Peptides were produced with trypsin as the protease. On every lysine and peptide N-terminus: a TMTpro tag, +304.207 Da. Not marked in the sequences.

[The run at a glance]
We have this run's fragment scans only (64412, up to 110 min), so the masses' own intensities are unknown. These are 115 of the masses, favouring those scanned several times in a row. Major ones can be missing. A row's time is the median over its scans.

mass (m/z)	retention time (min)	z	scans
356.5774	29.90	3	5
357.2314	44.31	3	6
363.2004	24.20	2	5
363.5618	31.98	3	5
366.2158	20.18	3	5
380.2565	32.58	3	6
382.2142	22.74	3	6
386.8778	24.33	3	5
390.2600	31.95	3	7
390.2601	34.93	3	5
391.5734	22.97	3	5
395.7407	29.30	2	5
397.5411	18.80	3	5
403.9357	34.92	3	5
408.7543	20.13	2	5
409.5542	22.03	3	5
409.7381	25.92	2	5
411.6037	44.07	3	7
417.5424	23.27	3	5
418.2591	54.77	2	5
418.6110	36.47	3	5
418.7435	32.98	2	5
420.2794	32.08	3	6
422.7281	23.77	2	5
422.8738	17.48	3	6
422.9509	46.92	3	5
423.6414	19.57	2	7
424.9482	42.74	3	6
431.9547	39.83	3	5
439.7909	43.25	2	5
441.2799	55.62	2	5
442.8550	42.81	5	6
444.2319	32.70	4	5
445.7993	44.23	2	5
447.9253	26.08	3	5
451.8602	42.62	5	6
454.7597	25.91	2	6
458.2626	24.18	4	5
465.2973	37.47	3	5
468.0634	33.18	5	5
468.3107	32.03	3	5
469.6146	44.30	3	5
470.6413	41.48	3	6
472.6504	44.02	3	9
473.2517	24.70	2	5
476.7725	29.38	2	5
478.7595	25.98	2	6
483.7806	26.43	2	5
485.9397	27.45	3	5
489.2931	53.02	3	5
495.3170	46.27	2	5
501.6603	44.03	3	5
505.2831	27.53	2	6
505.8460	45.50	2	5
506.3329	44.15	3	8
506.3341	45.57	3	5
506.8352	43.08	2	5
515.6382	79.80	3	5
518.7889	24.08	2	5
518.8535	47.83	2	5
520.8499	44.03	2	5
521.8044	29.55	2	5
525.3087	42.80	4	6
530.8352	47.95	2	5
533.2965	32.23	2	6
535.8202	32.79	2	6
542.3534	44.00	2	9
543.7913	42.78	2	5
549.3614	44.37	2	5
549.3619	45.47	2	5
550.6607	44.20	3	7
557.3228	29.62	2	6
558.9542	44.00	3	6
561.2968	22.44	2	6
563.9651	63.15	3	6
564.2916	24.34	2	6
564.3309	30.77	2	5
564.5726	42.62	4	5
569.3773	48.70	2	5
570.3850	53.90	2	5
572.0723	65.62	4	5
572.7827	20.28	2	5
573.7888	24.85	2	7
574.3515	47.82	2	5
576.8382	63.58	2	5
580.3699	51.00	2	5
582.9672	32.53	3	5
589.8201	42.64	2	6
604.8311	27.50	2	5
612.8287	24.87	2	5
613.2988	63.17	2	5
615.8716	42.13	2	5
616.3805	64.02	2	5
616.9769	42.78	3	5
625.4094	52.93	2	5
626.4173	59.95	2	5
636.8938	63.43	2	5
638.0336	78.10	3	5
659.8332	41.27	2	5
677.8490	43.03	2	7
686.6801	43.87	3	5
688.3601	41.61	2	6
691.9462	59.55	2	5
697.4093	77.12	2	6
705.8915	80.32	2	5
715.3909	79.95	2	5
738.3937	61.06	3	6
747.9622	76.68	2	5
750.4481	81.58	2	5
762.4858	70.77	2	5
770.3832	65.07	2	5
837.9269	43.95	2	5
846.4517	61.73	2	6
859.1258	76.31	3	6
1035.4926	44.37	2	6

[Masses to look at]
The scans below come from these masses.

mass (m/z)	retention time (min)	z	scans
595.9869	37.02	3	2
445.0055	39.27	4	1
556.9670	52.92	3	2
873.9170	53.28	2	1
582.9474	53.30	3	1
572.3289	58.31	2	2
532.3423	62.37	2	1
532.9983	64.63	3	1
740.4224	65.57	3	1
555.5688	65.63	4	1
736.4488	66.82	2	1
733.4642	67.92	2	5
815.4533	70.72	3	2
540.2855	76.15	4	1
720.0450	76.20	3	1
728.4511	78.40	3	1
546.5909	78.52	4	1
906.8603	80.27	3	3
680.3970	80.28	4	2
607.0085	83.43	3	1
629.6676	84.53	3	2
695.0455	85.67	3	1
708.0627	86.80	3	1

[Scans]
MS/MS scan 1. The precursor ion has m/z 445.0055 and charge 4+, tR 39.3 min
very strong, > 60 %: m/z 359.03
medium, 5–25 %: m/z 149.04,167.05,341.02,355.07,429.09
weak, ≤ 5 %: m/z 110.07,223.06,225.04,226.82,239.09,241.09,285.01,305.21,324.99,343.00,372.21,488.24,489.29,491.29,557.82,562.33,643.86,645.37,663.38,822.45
Labelled peaks: y4 at 488.24; y6(2+) +GK at 489.29; y7(2+) +H at 557.82; y7(3+) at 372.21; y9(2+) +AT at 643.86; b1 +W at 491.29; b2 +A at 562.33; b3 +T at 663.38; b3-H2O at 645.37; immonium H at 110.07; whole tag at 305.21
Call: WATHGKPSER
Chance of being right: 0.90

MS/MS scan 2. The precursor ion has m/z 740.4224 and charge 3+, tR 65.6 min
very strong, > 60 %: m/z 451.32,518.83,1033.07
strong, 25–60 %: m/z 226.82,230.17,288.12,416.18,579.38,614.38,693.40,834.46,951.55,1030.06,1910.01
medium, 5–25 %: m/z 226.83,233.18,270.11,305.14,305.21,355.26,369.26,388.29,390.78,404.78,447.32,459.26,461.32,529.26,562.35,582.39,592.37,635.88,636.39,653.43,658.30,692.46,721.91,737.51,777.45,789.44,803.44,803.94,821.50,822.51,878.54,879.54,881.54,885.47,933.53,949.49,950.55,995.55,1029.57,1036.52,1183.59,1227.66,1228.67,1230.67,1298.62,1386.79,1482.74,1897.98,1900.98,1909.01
Labelled peaks: y1 +K at 451.32; y2 +Y at 614.38; y3 +Y at 777.45; y4 +G at 834.46; y5 +D at 949.49; y6 +S at 1036.52; y7 +F at 1183.59; y8 +D at 1298.62; y10 +AI at 1482.74; b1 +K at 737.51; b1(2+) at 369.26; b2(2+) +A at 404.78; b3(2+) +I at 461.32; b4(2+) +D at 518.83; b5(2+) +F at 592.37; b6(2+) +S at 635.88; b7(2+) +D at 693.40; b8(2+) +G at 721.91; b9(2+) +Y at 803.44; whole tag at 305.21; b6(2+) M+1 at 636.39; b9(2+) M+1 at 803.94
Call: KAIDFSDGYYK
Chance of being right: 0.99

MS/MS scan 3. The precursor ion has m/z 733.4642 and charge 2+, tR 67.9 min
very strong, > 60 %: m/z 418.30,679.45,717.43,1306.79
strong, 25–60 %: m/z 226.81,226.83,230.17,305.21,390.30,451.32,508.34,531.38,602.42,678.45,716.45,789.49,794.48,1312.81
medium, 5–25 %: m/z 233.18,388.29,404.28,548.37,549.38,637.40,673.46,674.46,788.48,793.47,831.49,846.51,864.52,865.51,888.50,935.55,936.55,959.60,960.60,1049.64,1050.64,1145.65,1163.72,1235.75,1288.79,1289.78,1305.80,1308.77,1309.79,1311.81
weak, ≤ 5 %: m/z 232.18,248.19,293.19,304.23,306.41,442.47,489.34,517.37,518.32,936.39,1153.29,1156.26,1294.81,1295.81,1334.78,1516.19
Labelled peaks: y1 +K at 451.32; y2 +G at 508.34; y4 +GI at 678.45; y5 +N(+0.98) at 793.47; y6 +A at 864.52; y7 +A at 935.55; b1 +I at 418.30; b2 +L at 531.38; b3 +A at 602.42; b4 +A at 673.46; b5 +N(+0.98) at 788.48; a1 at 390.30; whole tag at 305.21
Call: ILAAN(+0.98)GIGK
Chance of being right: 0.99

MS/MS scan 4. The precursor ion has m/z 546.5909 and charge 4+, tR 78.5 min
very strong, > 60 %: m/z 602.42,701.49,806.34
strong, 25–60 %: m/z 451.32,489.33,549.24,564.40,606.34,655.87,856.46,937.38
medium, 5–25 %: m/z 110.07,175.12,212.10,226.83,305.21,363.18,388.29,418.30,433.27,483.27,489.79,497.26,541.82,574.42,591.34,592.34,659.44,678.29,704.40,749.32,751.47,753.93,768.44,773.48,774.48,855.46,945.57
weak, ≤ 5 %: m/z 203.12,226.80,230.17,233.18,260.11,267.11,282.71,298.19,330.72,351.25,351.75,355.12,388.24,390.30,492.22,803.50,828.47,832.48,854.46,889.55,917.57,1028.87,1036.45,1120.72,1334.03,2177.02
Labelled peaks: y1 +K at 451.32; y2 +L at 564.40; y2(2+) at 282.71; b3 +ASQ at 591.34; b6 +LAG at 832.48; b7 +L at 945.57; b8(2+) +H at 541.82; b9(2+) +E at 606.34; b10(2+) +V at 655.87; b11(2+) +P at 704.40; b12(2+) +V at 753.93; a7 at 917.57; immonium H at 110.07; whole tag at 305.21
Call: ASQLAGLHEVPVILK
Chance of being right: 0.99

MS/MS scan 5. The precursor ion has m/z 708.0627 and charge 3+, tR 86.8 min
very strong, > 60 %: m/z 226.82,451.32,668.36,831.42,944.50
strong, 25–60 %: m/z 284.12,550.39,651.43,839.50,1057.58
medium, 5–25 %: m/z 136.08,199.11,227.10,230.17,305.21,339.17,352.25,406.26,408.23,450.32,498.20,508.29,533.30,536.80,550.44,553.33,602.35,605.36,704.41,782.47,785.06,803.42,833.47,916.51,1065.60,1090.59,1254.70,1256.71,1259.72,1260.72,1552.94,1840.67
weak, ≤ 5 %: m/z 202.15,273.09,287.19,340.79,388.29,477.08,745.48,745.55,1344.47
Labelled peaks: y1 +K at 451.32; y2 +V at 550.39; y3 +T at 651.43; y4 +M at 782.47; y5 +G at 839.50; y7 +PE at 1065.60; y7(2+) at 533.30; b1 +T at 406.26; b2 +F at 553.33; b3 +D at 668.36; b4 +Y at 831.42; b5 +L at 944.50; b6 +L at 1057.58; a4 at 803.42; a5 at 916.51; int PE-CO at 199.11; int PE at 227.10; int PEG at 284.12; immonium Y at 136.08; whole tag at 305.21
Call: TFDYLLPEGMTVK
Chance of being right: 0.99

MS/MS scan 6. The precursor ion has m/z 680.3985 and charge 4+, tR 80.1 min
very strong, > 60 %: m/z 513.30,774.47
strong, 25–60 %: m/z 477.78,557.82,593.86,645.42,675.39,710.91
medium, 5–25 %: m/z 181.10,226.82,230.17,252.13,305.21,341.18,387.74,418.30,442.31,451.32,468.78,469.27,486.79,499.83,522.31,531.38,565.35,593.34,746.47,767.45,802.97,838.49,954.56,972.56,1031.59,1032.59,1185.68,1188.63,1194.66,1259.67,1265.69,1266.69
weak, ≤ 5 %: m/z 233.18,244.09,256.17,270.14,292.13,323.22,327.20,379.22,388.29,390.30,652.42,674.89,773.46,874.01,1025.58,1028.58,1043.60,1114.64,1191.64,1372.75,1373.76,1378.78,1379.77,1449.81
Labelled peaks: y1 +K at 451.32; y2(2+) +K at 442.31; y3(2+) +D at 499.83; y4(2+) +M at 565.35; y5(2+) +G at 593.86; y6(2+) +Y at 675.39; y7(2+) +A at 710.91; y8(2+) +L at 767.45; y9(2+) +A at 802.97; y10(2+) +A at 838.49; y11(2+) +A at 874.01; b1 +I at 418.30; b2 +I at 531.38; b3 +N at 645.42; b4 +E at 774.47; b6 +PT at 972.56; b7 +A at 1043.60; b8 +A at 1114.64; b9 +A at 1185.68; y14-H2O(2+) at 1028.58; b6-H2O at 954.56; a1 at 390.30; a4 at 746.47; int NE at 244.09; int PTA-H2O at 252.13; int AAL at 256.17; int PTA at 270.14; int AYG at 292.13; int AAAL at 327.20; int PTAA at 341.18; whole tag at 305.21
Call: IINEPTAAALAYGMDKK
Chance of being right: 0.99

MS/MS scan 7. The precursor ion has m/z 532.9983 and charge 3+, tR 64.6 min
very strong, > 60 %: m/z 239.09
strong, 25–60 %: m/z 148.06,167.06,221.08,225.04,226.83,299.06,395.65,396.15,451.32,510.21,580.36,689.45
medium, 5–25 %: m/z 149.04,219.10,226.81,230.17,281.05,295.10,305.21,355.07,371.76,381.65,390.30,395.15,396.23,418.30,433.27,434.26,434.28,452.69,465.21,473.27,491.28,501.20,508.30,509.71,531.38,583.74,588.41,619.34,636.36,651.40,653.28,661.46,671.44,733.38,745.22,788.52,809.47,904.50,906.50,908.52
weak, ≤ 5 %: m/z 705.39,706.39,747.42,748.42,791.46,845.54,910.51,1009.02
Labelled peaks: y1 +K at 451.32; y2 +Q(+0.98) at 580.36; y3 +A at 651.40; y5 +GT at 809.47; b1 +L at 418.30; b2 +I at 531.38; b3 +G at 588.41; b4 +T at 689.45; b5 +V at 788.52; b6 +G at 845.54; y5-H2O at 791.46; y5-H2O(2+) at 396.23; b4-H2O at 671.44; a1 at 390.30; a4 at 661.46; whole tag at 305.21
Call: LIGTVGTAQ(+0.98)K
Chance of being right: 0.99

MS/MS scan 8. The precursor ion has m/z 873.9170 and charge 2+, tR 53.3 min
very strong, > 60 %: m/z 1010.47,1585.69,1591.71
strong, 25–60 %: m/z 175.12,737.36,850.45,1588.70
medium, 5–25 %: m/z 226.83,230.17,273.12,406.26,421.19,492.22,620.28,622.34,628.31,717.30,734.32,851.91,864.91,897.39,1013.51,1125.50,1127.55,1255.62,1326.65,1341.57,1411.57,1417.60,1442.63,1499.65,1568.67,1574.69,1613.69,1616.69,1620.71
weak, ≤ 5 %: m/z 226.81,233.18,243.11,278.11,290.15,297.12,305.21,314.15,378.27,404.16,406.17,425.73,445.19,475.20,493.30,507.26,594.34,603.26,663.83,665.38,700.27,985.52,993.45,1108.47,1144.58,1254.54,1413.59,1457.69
Labelled peaks: y1 +R at 175.12; y2 +D at 290.15; y3 +M at 421.19; y4 +A at 492.22; y5 +Q at 620.28; y6 +N at 734.32; y7 +Y at 897.39; y8 +L at 1010.47; y9 +D at 1125.50; y10 +E at 1254.54; y11 +S at 1341.57; b1 +T at 406.26; b2 +S at 493.30; b3 +E at 622.34; b4 +D at 737.36; b5 +L at 850.45; b6 +Y at 1013.51; b7 +N at 1127.55; b9 +QA at 1326.65; b10 +M at 1457.69; y2-NH3 at 273.12; y3-NH3 at 404.16; y4-NH3 at 475.20; y5-NH3 at 603.26; y6-NH3 at 717.30; y8-NH3 at 993.45; y9-NH3 at 1108.47; a1 at 378.27; a3 at 594.34; a6 at 985.52; parent-H2O(2+) at 864.91; int NQ at 243.11; int YN at 278.11; int NQA at 314.15; int YNQ at 406.17; int NQAM at 445.19; whole tag at 305.21
Call: TSEDLYNQAMDR
Chance of being right: 0.99

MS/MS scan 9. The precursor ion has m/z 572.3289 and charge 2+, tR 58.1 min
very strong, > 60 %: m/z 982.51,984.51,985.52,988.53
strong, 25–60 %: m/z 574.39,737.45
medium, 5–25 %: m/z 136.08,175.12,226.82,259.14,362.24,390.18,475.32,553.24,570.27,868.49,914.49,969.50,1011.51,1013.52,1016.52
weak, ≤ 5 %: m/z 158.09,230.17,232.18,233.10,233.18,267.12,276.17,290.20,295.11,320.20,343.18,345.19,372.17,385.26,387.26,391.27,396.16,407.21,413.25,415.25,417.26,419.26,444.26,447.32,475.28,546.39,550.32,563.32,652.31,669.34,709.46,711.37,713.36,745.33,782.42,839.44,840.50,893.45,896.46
Labelled peaks: y1 +R at 175.12; y2 +T at 276.17; y3 +M at 407.21; y4 +Y at 570.27; y5 +V at 669.34; y6 +L at 782.42; b1 +G at 362.24; b2 +L at 475.32; b3 +V at 574.39; b4 +Y at 737.45; b5 +M at 868.49; y1-NH3 at 158.09; y2-NH3 at 259.14; y3-NH3 at 390.18; y4-NH3 at 553.24; y5-NH3 at 652.31; a2 at 447.32; a3 at 546.39; a4 at 709.46; a5 at 840.50; parent-H2O(2+) at 563.32; int YMT at 396.16; immonium Y at 136.08
Call: GLVYMTR
Chance of being right: 0.99

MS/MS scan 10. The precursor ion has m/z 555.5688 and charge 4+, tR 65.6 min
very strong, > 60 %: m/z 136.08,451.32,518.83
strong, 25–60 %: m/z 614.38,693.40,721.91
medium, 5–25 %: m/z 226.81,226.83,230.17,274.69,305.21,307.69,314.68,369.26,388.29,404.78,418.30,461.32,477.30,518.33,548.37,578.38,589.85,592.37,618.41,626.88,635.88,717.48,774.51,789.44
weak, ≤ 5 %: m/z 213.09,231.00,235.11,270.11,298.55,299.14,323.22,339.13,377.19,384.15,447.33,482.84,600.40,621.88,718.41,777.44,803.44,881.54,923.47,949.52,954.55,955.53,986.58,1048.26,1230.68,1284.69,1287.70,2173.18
The same neutral mass as scan 2, in a different charge state and at about the same time. Recurring here: that scan's b5(2+), b6(2+), b7(2+), b8(2+), b9(2+), y1, y2 and y3.
Labelled peaks: y1 +K at 451.32; y2 +Y at 614.38; y2(2+) at 307.69; y3 +Y at 777.44; b1(2+) +K at 369.26; b2(2+) +A at 404.78; b3(2+) +I at 461.32; b4(2+) +D at 518.83; b5(2+) +F at 592.37; b6(2+) +S at 635.88; b7(2+) +D at 693.40; b8(2+) +G at 721.91; b9(2+) +Y at 803.44; b6-H2O(2+) at 626.88; int FS at 235.11; immonium Y at 136.08; whole tag at 305.21
Call: KAIDFSDGYYK
Chance of being right: 0.99

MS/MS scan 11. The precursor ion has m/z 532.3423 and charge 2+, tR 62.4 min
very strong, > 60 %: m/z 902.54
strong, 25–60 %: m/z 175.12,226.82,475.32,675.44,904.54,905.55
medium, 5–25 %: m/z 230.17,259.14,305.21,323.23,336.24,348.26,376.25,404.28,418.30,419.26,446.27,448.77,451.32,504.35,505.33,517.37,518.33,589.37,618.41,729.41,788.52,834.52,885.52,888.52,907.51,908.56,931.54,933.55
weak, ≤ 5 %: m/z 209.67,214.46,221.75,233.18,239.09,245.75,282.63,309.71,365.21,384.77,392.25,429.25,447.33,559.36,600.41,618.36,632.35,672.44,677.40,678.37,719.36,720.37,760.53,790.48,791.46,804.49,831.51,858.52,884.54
Labelled peaks: y1 +R at 175.12; y4 +GLT at 446.27; y5 +I at 559.36; y6 +L at 672.44; b1 +S at 392.25; b2 +L at 505.33; b3 +I at 618.41; b4 +G at 675.44; b5 +L at 788.52; y2-NH3 at 259.14; y4-NH3 at 429.25; b3-H2O at 600.41; a5 at 760.53; whole tag at 305.21
Call: SLIGLTR
Chance of being right: 0.90

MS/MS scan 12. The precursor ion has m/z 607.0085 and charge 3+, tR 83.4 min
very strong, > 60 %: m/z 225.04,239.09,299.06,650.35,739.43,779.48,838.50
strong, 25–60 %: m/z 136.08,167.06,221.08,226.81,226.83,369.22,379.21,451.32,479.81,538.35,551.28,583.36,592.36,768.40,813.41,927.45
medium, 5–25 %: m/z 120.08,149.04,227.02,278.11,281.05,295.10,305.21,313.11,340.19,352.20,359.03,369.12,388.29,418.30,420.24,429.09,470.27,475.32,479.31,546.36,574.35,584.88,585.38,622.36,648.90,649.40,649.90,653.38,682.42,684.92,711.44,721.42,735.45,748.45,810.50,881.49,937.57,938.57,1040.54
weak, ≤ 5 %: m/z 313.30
Labelled peaks: y3 +PPR at 369.22; y4 +T at 470.27; y5 +L at 583.36; y6 +V at 682.42; y7 +P at 779.48; b1 +D at 420.24; b2 +M at 551.28; b3 +V at 650.35; b4 +Y at 813.41; b5 +N at 927.45; b6 +L at 1040.54; y3-NH3 at 352.20; a3 at 622.36; immonium Y at 136.08; whole tag at 305.21
Call: DMVYNLPVLTPPR
Chance of being right: 0.99
Apparently also in the isolation window: LSSFVVLDDSK [z=3] - y1 at 451.32; y2 at 538.35; b3 at 592.36; y3 at 653.38; b4 at 739.43; y4 at 768.40; b5 at 838.50; y5 at 881.49; b6 at 937.57

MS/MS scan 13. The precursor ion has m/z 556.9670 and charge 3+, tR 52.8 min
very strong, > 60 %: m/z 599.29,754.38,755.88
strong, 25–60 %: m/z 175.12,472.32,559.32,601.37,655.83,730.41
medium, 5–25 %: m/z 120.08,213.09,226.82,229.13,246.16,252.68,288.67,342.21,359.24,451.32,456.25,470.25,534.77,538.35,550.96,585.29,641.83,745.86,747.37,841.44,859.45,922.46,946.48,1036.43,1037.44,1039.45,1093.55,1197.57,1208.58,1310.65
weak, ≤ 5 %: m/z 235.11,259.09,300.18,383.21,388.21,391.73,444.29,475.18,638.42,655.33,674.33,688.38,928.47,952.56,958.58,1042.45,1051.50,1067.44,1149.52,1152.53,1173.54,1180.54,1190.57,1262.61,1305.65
Labelled peaks: y1 +R at 175.12; y2 +A at 246.16; y3 +I at 359.24; y4 +I at 472.32; y5 +E at 601.37; y6 +E at 730.41; y7 +E at 859.45; y8 +S at 946.48; y9 +F at 1093.55; y10 +D at 1208.58; b2(2+) +RD at 288.67; b5(2+) +FSE at 470.25; b6(2+) +E at 534.77; b7 +E at 1197.57; b7(2+) at 599.29; b8 +I at 1310.65; b8(2+) at 655.83; y2-NH3 at 229.13; y3-NH3 at 342.21; y7-H2O at 841.44; y8-H2O at 928.47; y10-H2O at 1190.57; b2-NH3 at 559.32; b5-NH3 at 922.46; b6-NH3 at 1051.50; b7-NH3 at 1180.54; parent-H2O(3+) at 550.96; int FS at 235.11; int EE at 259.09; immonium F at 120.08
Call: RDFSEEEIIAR
Chance of being right: 0.99

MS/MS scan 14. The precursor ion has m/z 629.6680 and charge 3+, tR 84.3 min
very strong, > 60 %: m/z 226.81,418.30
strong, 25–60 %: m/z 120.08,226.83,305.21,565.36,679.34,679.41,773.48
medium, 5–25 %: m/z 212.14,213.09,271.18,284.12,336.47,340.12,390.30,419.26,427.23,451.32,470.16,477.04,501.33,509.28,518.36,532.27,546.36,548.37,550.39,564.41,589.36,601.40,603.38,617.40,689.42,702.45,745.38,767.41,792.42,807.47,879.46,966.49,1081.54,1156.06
Labelled peaks: y4 at 532.27; y5 +F at 679.34; y6 +L at 792.42; y7 +S at 879.46; y8 +S at 966.49; b1 +L at 418.30; b2 +F at 565.36; b3 +N at 679.41; b4 +Q at 807.47; y2-NH3 at 271.18; a1 at 390.30; immonium F at 120.08; whole tag at 305.21
Call: LFNQNSSLFDEIR
Chance of being right: 0.99

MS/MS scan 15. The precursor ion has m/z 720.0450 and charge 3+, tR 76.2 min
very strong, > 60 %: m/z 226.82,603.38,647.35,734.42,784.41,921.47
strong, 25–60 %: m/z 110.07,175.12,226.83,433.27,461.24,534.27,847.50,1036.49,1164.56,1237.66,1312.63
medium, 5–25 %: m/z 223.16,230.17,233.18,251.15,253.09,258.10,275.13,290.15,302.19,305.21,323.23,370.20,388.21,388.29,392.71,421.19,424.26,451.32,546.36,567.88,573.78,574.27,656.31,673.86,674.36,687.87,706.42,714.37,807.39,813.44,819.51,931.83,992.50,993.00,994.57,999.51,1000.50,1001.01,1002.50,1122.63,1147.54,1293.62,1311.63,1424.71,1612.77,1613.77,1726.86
Labelled peaks: y1 +R at 175.12; y2 +D at 290.15; y3 +M at 421.19; y4 +L at 534.27; y5 +L at 647.35; y6 +H at 784.41; y6(2+) at 392.71; y7 +H at 921.47; y7(2+) at 461.24; y8 +D at 1036.49; y9 +Q at 1164.56; y10 +F at 1311.63; y10(2+) at 656.31; y11 +I at 1424.71; y13 +GM at 1612.77; b1 +Q at 433.27; b2 +I at 546.36; b3 +G at 603.38; b4 +M at 734.42; b5 +I at 847.50; b6 +F at 994.57; b7 +Q at 1122.63; b8 +D at 1237.66; b9(2+) +H at 687.87; b14(2+) at 992.50; y9-NH3 at 1147.54; y9-H2O(2+) at 573.78; y9-NH3(2+) at 574.27; y10-H2O at 1293.62; a4 at 706.42; a5 at 819.51; parent-NH3(3+) at 714.37; int HL-CO at 223.16; int HL at 251.15; int DH at 253.09; int HH at 275.13; int HHL at 388.21; immonium H at 110.07; whole tag at 305.21; b14(2+) M+1 at 993.00; y10 M+1 at 1312.63; y13 M+1 at 1613.77
Call: QIGMIFQDHHLLMDR
Chance of being right: 0.99

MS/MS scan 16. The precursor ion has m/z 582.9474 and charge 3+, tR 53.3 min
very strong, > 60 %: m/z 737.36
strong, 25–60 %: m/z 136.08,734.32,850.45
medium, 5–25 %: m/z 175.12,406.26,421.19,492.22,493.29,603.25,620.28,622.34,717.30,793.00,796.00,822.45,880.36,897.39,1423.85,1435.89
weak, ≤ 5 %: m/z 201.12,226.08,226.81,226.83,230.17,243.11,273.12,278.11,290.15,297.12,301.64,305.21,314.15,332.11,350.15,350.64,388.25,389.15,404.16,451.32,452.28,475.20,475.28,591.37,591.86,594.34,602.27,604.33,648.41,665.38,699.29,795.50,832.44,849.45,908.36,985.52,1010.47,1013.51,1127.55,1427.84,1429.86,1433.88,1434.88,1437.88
Same neutral mass as scan 8, at another charge and at about the same time. Recurring here: that scan's y1, y2, y3, y4, y5, y6, y7 and y8.
Labelled peaks: y1 +R at 175.12; y2 +D at 290.15; y3 +M at 421.19; y4 +A at 492.22; y5 +Q at 620.28; y6 +N at 734.32; y7 +Y at 897.39; y8 +L at 1010.47; b1 +T at 406.26; b2 +S at 493.29; b3 +E at 622.34; b4 +D at 737.36; b5 +L at 850.45; b6 +Y at 1013.51; b7 +N at 1127.55; y2-NH3 at 273.12; y3-NH3 at 404.16; y4-NH3 at 475.20; y5-H2O at 602.27; y5-NH3 at 603.25; y5-H2O(2+) at 301.64; y6-NH3 at 717.30; y7-NH3 at 880.36; b2-H2O at 475.28; b3-H2O at 604.33; b5-H2O at 832.44; a3 at 594.34; a5 at 822.45; a6 at 985.52; int NQ at 243.11; int YN at 278.11; int NQA at 314.15; int SED at 332.11; immonium Y at 136.08; whole tag at 305.21
Call: TSEDLYNQAMDR
Chance of being right: 0.99

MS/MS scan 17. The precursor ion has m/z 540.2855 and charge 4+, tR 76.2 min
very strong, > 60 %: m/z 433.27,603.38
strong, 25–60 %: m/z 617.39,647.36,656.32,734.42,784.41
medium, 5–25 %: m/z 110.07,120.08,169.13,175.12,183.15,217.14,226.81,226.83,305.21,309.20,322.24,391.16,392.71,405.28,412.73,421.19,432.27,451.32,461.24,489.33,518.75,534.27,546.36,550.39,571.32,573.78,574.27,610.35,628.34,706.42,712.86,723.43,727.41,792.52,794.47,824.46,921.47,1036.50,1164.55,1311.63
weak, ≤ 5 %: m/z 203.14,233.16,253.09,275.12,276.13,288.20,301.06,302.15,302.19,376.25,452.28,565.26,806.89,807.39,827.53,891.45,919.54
The same neutral mass as scan 15, at another charge and at about the same time. Shared peaks include that scan's y6, y6(2+), y7, y7(2+), y8, y9, y10 and y10(2+).
Labelled peaks: y1 +R at 175.12; y3 +MD at 421.19; y4 +L at 534.27; y5 +L at 647.36; y6 +H at 784.41; y6(2+) at 392.71; y7 +H at 921.47; y7(2+) at 461.24; y8 +D at 1036.50; y8(2+) at 518.75; y9 +Q at 1164.55; y10 +F at 1311.63; y10(2+) at 656.32; y11(2+) +I at 712.86; y13(2+) +GM at 806.89; b1 +Q at 433.27; b2 +I at 546.36; b3 +G at 603.38; b4 +M at 734.42; y9-H2O(2+) at 573.78; y9-NH3(2+) at 574.27; a1 at 405.28; a4 at 706.42; int DH at 253.09; int HH at 275.12; int FQ at 276.13; int IGM at 302.15; int FQD at 391.16; immonium H at 110.07; immonium F at 120.08; whole tag at 305.21; y13(2+) M+1 at 807.39
Call: QIGMIFQDHHLLMDR
Chance of being right: 0.99
Apparently also in the isolation window: FTGLAPVGPEGLR [z=3] - y2 at 288.20; y5 at 571.32; b3 at 610.35; y6 at 628.34; b4 at 723.43; y7 at 727.41; b5 at 794.47; y8 at 824.46

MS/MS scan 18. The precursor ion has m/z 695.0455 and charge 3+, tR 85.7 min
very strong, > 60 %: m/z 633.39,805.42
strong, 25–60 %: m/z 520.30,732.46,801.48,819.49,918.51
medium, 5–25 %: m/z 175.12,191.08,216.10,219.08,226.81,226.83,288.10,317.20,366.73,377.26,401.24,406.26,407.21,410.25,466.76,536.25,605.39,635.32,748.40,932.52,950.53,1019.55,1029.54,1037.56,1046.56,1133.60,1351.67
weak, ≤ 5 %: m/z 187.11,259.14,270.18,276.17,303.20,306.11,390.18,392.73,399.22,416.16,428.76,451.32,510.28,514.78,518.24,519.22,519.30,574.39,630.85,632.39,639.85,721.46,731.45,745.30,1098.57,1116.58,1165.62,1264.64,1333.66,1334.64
Labelled peaks: y1 +R at 175.12; y2 +T at 276.17; y3 +M at 407.21; y4 +E at 536.25; y5 +V at 635.32; y6 +L at 748.40; y7 +G at 805.42; y8 +L at 918.51; y9 +Q at 1046.56; y10 +S at 1133.60; y11 +M at 1264.64; y12 +S at 1351.67; b1 +T at 406.26; b2 +N at 520.30; b3 +I at 633.39; b4 +V at 732.46; b5 +S at 819.49; b6 +M at 950.53; b7 +S at 1037.56; b8 +Q at 1165.62; y2-NH3 at 259.14; y3-NH3 at 390.18; y4-H2O at 518.24; y4-NH3 at 519.22; y9-NH3 at 1029.54; y9-H2O(2+) at 514.78; y10-NH3 at 1116.58; y12-H2O at 1333.66; y12-NH3 at 1334.64; b5-H2O at 801.48; b6-H2O at 932.52; b7-H2O at 1019.55; a3 at 605.39; int VS at 187.11; int SM-CO at 191.08; int SQ at 216.10; int SM at 219.08; int GLV at 270.18; int SMS-H2O at 288.10; int SMS at 306.11; int GLVE at 399.22
Call: TNIVSMSQLGLVEMTR
Chance of being right: 0.99

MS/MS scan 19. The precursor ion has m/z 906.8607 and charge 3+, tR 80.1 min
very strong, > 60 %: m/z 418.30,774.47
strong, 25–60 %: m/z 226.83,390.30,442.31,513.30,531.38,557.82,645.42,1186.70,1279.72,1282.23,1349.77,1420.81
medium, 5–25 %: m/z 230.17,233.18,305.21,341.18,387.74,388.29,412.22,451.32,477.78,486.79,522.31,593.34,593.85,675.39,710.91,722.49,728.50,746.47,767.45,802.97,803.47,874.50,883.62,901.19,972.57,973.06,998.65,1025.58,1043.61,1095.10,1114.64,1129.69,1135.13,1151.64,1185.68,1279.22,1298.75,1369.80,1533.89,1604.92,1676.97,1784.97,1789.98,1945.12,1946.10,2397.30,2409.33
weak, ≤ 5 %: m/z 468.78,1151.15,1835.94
The same neutral mass as scan 6, at another charge and at about the same time. The peaks in common include that scan's b9, y1, y2(2+), y5(2+), y6(2+), y7(2+), y8(2+) and y9(2+).
Labelled peaks: y1 +K at 451.32; y2 +K at 883.62; y2(2+) at 442.31; y3 +D at 998.65; y4 +M at 1129.69; y5 +G at 1186.70; y5(2+) at 593.85; y6 +Y at 1349.77; y6(2+) at 675.39; y7 +A at 1420.81; y7(2+) at 710.91; y8 +L at 1533.89; y8(2+) at 767.45; y9 +A at 1604.92; y9(2+) at 802.97; y13(2+) at 973.06; y16(2+) +INE at 1151.15; b1 +I at 418.30; b2 +I at 531.38; b3 +N at 645.42; b4 +E at 774.47; b6 +PT at 972.57; b7 +A at 1043.61; b8 +A at 1114.64; b9 +A at 1185.68; b10 +L at 1298.75; b11 +A at 1369.80; b15 at 1835.94; a1 at 390.30; a4 at 746.47; parent-NH3(3+) at 901.19; int PTAA at 341.18; int PTAAA at 412.22; whole tag at 305.21; y9(2+) M+1 at 803.47; y16(2+) M+1 at 1151.64
Call: IINEPTAAALAYGMDKK
Chance of being right: 0.99

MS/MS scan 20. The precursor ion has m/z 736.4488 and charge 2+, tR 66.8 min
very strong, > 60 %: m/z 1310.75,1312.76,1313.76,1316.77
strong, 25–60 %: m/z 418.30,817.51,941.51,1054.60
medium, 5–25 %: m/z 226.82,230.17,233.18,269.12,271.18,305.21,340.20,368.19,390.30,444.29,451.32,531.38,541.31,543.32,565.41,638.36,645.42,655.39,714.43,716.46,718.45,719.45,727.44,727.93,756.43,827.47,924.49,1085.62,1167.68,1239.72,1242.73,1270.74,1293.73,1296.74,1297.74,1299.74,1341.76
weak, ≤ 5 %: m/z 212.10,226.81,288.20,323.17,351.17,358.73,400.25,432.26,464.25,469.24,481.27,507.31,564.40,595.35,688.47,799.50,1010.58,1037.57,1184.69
Labelled peaks: y2 +IR at 288.20; y4 +GV at 444.29; y6 +PN at 655.39; y7 +T at 756.43; y8 +A at 827.47; y9 +N at 941.51; y10 +L at 1054.60; b1 +L at 418.30; b2 +L at 531.38; b3 +N at 645.42; b4 +A at 716.46; b5 +T at 817.51; b8 +PNG at 1085.62; b9 +V at 1184.69; y2-NH3 at 271.18; y5-NH3 at 541.31; y6-NH3 at 638.36; y9-NH3 at 924.49; y10-NH3 at 1037.57; b5-H2O at 799.50; a1 at 390.30; a4 at 688.47; parent-H2O(2+) at 727.44; parent-NH3(2+) at 727.93; int PNG at 269.12; int PNGV at 368.19; int PNGVI at 481.27; whole tag at 305.21
Call: LLNATPNGVIR
Chance of being right: 0.99

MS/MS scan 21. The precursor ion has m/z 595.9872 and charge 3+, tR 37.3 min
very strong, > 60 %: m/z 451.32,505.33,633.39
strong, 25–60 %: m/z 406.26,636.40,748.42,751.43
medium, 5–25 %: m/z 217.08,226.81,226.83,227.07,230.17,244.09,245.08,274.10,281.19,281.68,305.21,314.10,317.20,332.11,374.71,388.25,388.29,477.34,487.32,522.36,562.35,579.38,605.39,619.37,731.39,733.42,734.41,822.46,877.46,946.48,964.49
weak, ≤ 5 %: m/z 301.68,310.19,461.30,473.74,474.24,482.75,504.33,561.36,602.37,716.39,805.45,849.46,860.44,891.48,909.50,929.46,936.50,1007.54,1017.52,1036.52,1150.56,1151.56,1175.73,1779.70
Labelled peaks: y1 +K at 451.32; y2 +Q at 579.38; y3 +G at 636.40; y4 +D at 751.43; y5 +A at 822.46; y6 +S at 909.50; b1 +T at 406.26; b2 +V at 505.33; b3 +Q at 633.39; b4 +D at 748.42; b5 +E at 877.46; b6 +S at 964.49; b8 +AD at 1150.56; y2-H2O at 561.36; y2-NH3 at 562.35; y2-NH3(2+) at 281.68; y3-NH3 at 619.37; y3-NH3(2+) at 310.19; y4-H2O at 733.42; y4-NH3 at 734.41; y5-NH3 at 805.45; y6-H2O at 891.48; b2-H2O at 487.32; b4-NH3 at 731.39; b5-NH3 at 860.44; b6-H2O at 946.48; b7-H2O at 1017.52; a2 at 477.34; a3 at 605.39; a5 at 849.46; a6 at 936.50; int ES at 217.08; int DE-H2O at 227.07; int QD at 244.09; int DE at 245.08; int SAD at 274.10; int DES-H2O at 314.10; int DES at 332.11; whole tag at 305.21; b8 M+1 at 1151.56
Call: TVQDESADGQK
Chance of being right: 0.99

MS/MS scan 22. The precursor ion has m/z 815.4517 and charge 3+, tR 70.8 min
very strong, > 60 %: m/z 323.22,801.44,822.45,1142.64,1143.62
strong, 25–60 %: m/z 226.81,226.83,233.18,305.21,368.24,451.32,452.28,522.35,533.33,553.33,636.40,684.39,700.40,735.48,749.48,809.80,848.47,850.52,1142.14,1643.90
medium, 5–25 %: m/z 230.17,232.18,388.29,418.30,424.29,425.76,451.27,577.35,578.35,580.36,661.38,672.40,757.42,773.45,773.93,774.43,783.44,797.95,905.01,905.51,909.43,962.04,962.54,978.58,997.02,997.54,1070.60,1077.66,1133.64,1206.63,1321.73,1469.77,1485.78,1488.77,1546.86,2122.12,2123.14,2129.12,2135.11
Labelled peaks: y1 +K at 451.32; y3 +QR at 735.48; y3(2+) at 368.24; y4(2+) +D at 425.76; y9 at 1321.73; y11 +PQ at 1546.86; y11(2+) at 773.93; y12 +P at 1643.90; y12(2+) at 822.45; y15(2+) +TFT at 997.02; b1 +F at 452.28; b2 +T at 553.33; b3 +F at 700.40; b4 +T at 801.44; a1 at 424.29; a3 at 672.40; a4 at 773.45; whole tag at 305.21; y11(2+) M+1 at 774.43
Call: FTFTPPQGVTVDDQRK
Chance of being right: 0.99

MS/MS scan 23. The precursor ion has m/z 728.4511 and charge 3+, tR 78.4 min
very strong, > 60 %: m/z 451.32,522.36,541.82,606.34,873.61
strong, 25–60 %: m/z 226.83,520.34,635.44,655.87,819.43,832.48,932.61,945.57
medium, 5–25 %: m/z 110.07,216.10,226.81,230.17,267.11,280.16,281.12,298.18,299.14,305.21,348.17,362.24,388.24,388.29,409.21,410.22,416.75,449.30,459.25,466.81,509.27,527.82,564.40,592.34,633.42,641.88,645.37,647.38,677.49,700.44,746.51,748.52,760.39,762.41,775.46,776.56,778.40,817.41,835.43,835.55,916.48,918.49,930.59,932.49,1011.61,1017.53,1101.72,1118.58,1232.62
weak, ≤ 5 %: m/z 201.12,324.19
Same neutral mass as scan 4, at another charge and at about the same time. Recurring here: scan 4's b6, b7, b8(2+), b9(2+), b10(2+), y1 and y2.
Labelled peaks: y1 +K at 451.32; y2 +L at 564.40; y3 +I at 677.49; y4 +V at 776.56; y5 +P at 873.61; y7 +EV at 1101.72; b5 at 775.46; b6 +G at 832.48; b7 +L at 945.57; b8(2+) +H at 541.82; b9(2+) +E at 606.34; b10(2+) +V at 655.87; int SQ at 216.10; int HE at 267.11; immonium H at 110.07; whole tag at 305.21
Call: ASQLAGLHEVPVILK
Chance of being right: 0.99

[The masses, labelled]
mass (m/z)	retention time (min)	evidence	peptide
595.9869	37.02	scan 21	TVQDESADGQK
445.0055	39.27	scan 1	WATHGKPSER
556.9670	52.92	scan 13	RDFSEEEIIAR
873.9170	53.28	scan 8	TSEDLYNQAMDR
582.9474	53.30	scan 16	TSEDLYNQAMDR
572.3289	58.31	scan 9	GLVYMTR
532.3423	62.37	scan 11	SLIGLTR
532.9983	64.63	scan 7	LIGTVGTAQ(+0.98)K
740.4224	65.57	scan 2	KAIDFSDGYYK
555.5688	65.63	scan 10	KAIDFSDGYYK
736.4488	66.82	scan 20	LLNATPNGVIR
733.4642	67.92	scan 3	ILAAN(+0.98)GIGK
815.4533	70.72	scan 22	FTFTPPQGVTVDDQRK
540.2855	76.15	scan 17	QIGMIFQDHHLLMDR
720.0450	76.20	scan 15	QIGMIFQDHHLLMDR
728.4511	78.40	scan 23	ASQLAGLHEVPVILK
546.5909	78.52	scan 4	ASQLAGLHEVPVILK
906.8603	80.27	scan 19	IINEPTAAALAYGMDKK
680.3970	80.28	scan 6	IINEPTAAALAYGMDKK
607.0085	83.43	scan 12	DMVYNLPVLTPPR
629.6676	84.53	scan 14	LFNQNSSLFDEIR
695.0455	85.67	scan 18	TNIVSMSQLGLVEMTR
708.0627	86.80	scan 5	TFDYLLPEGMTVK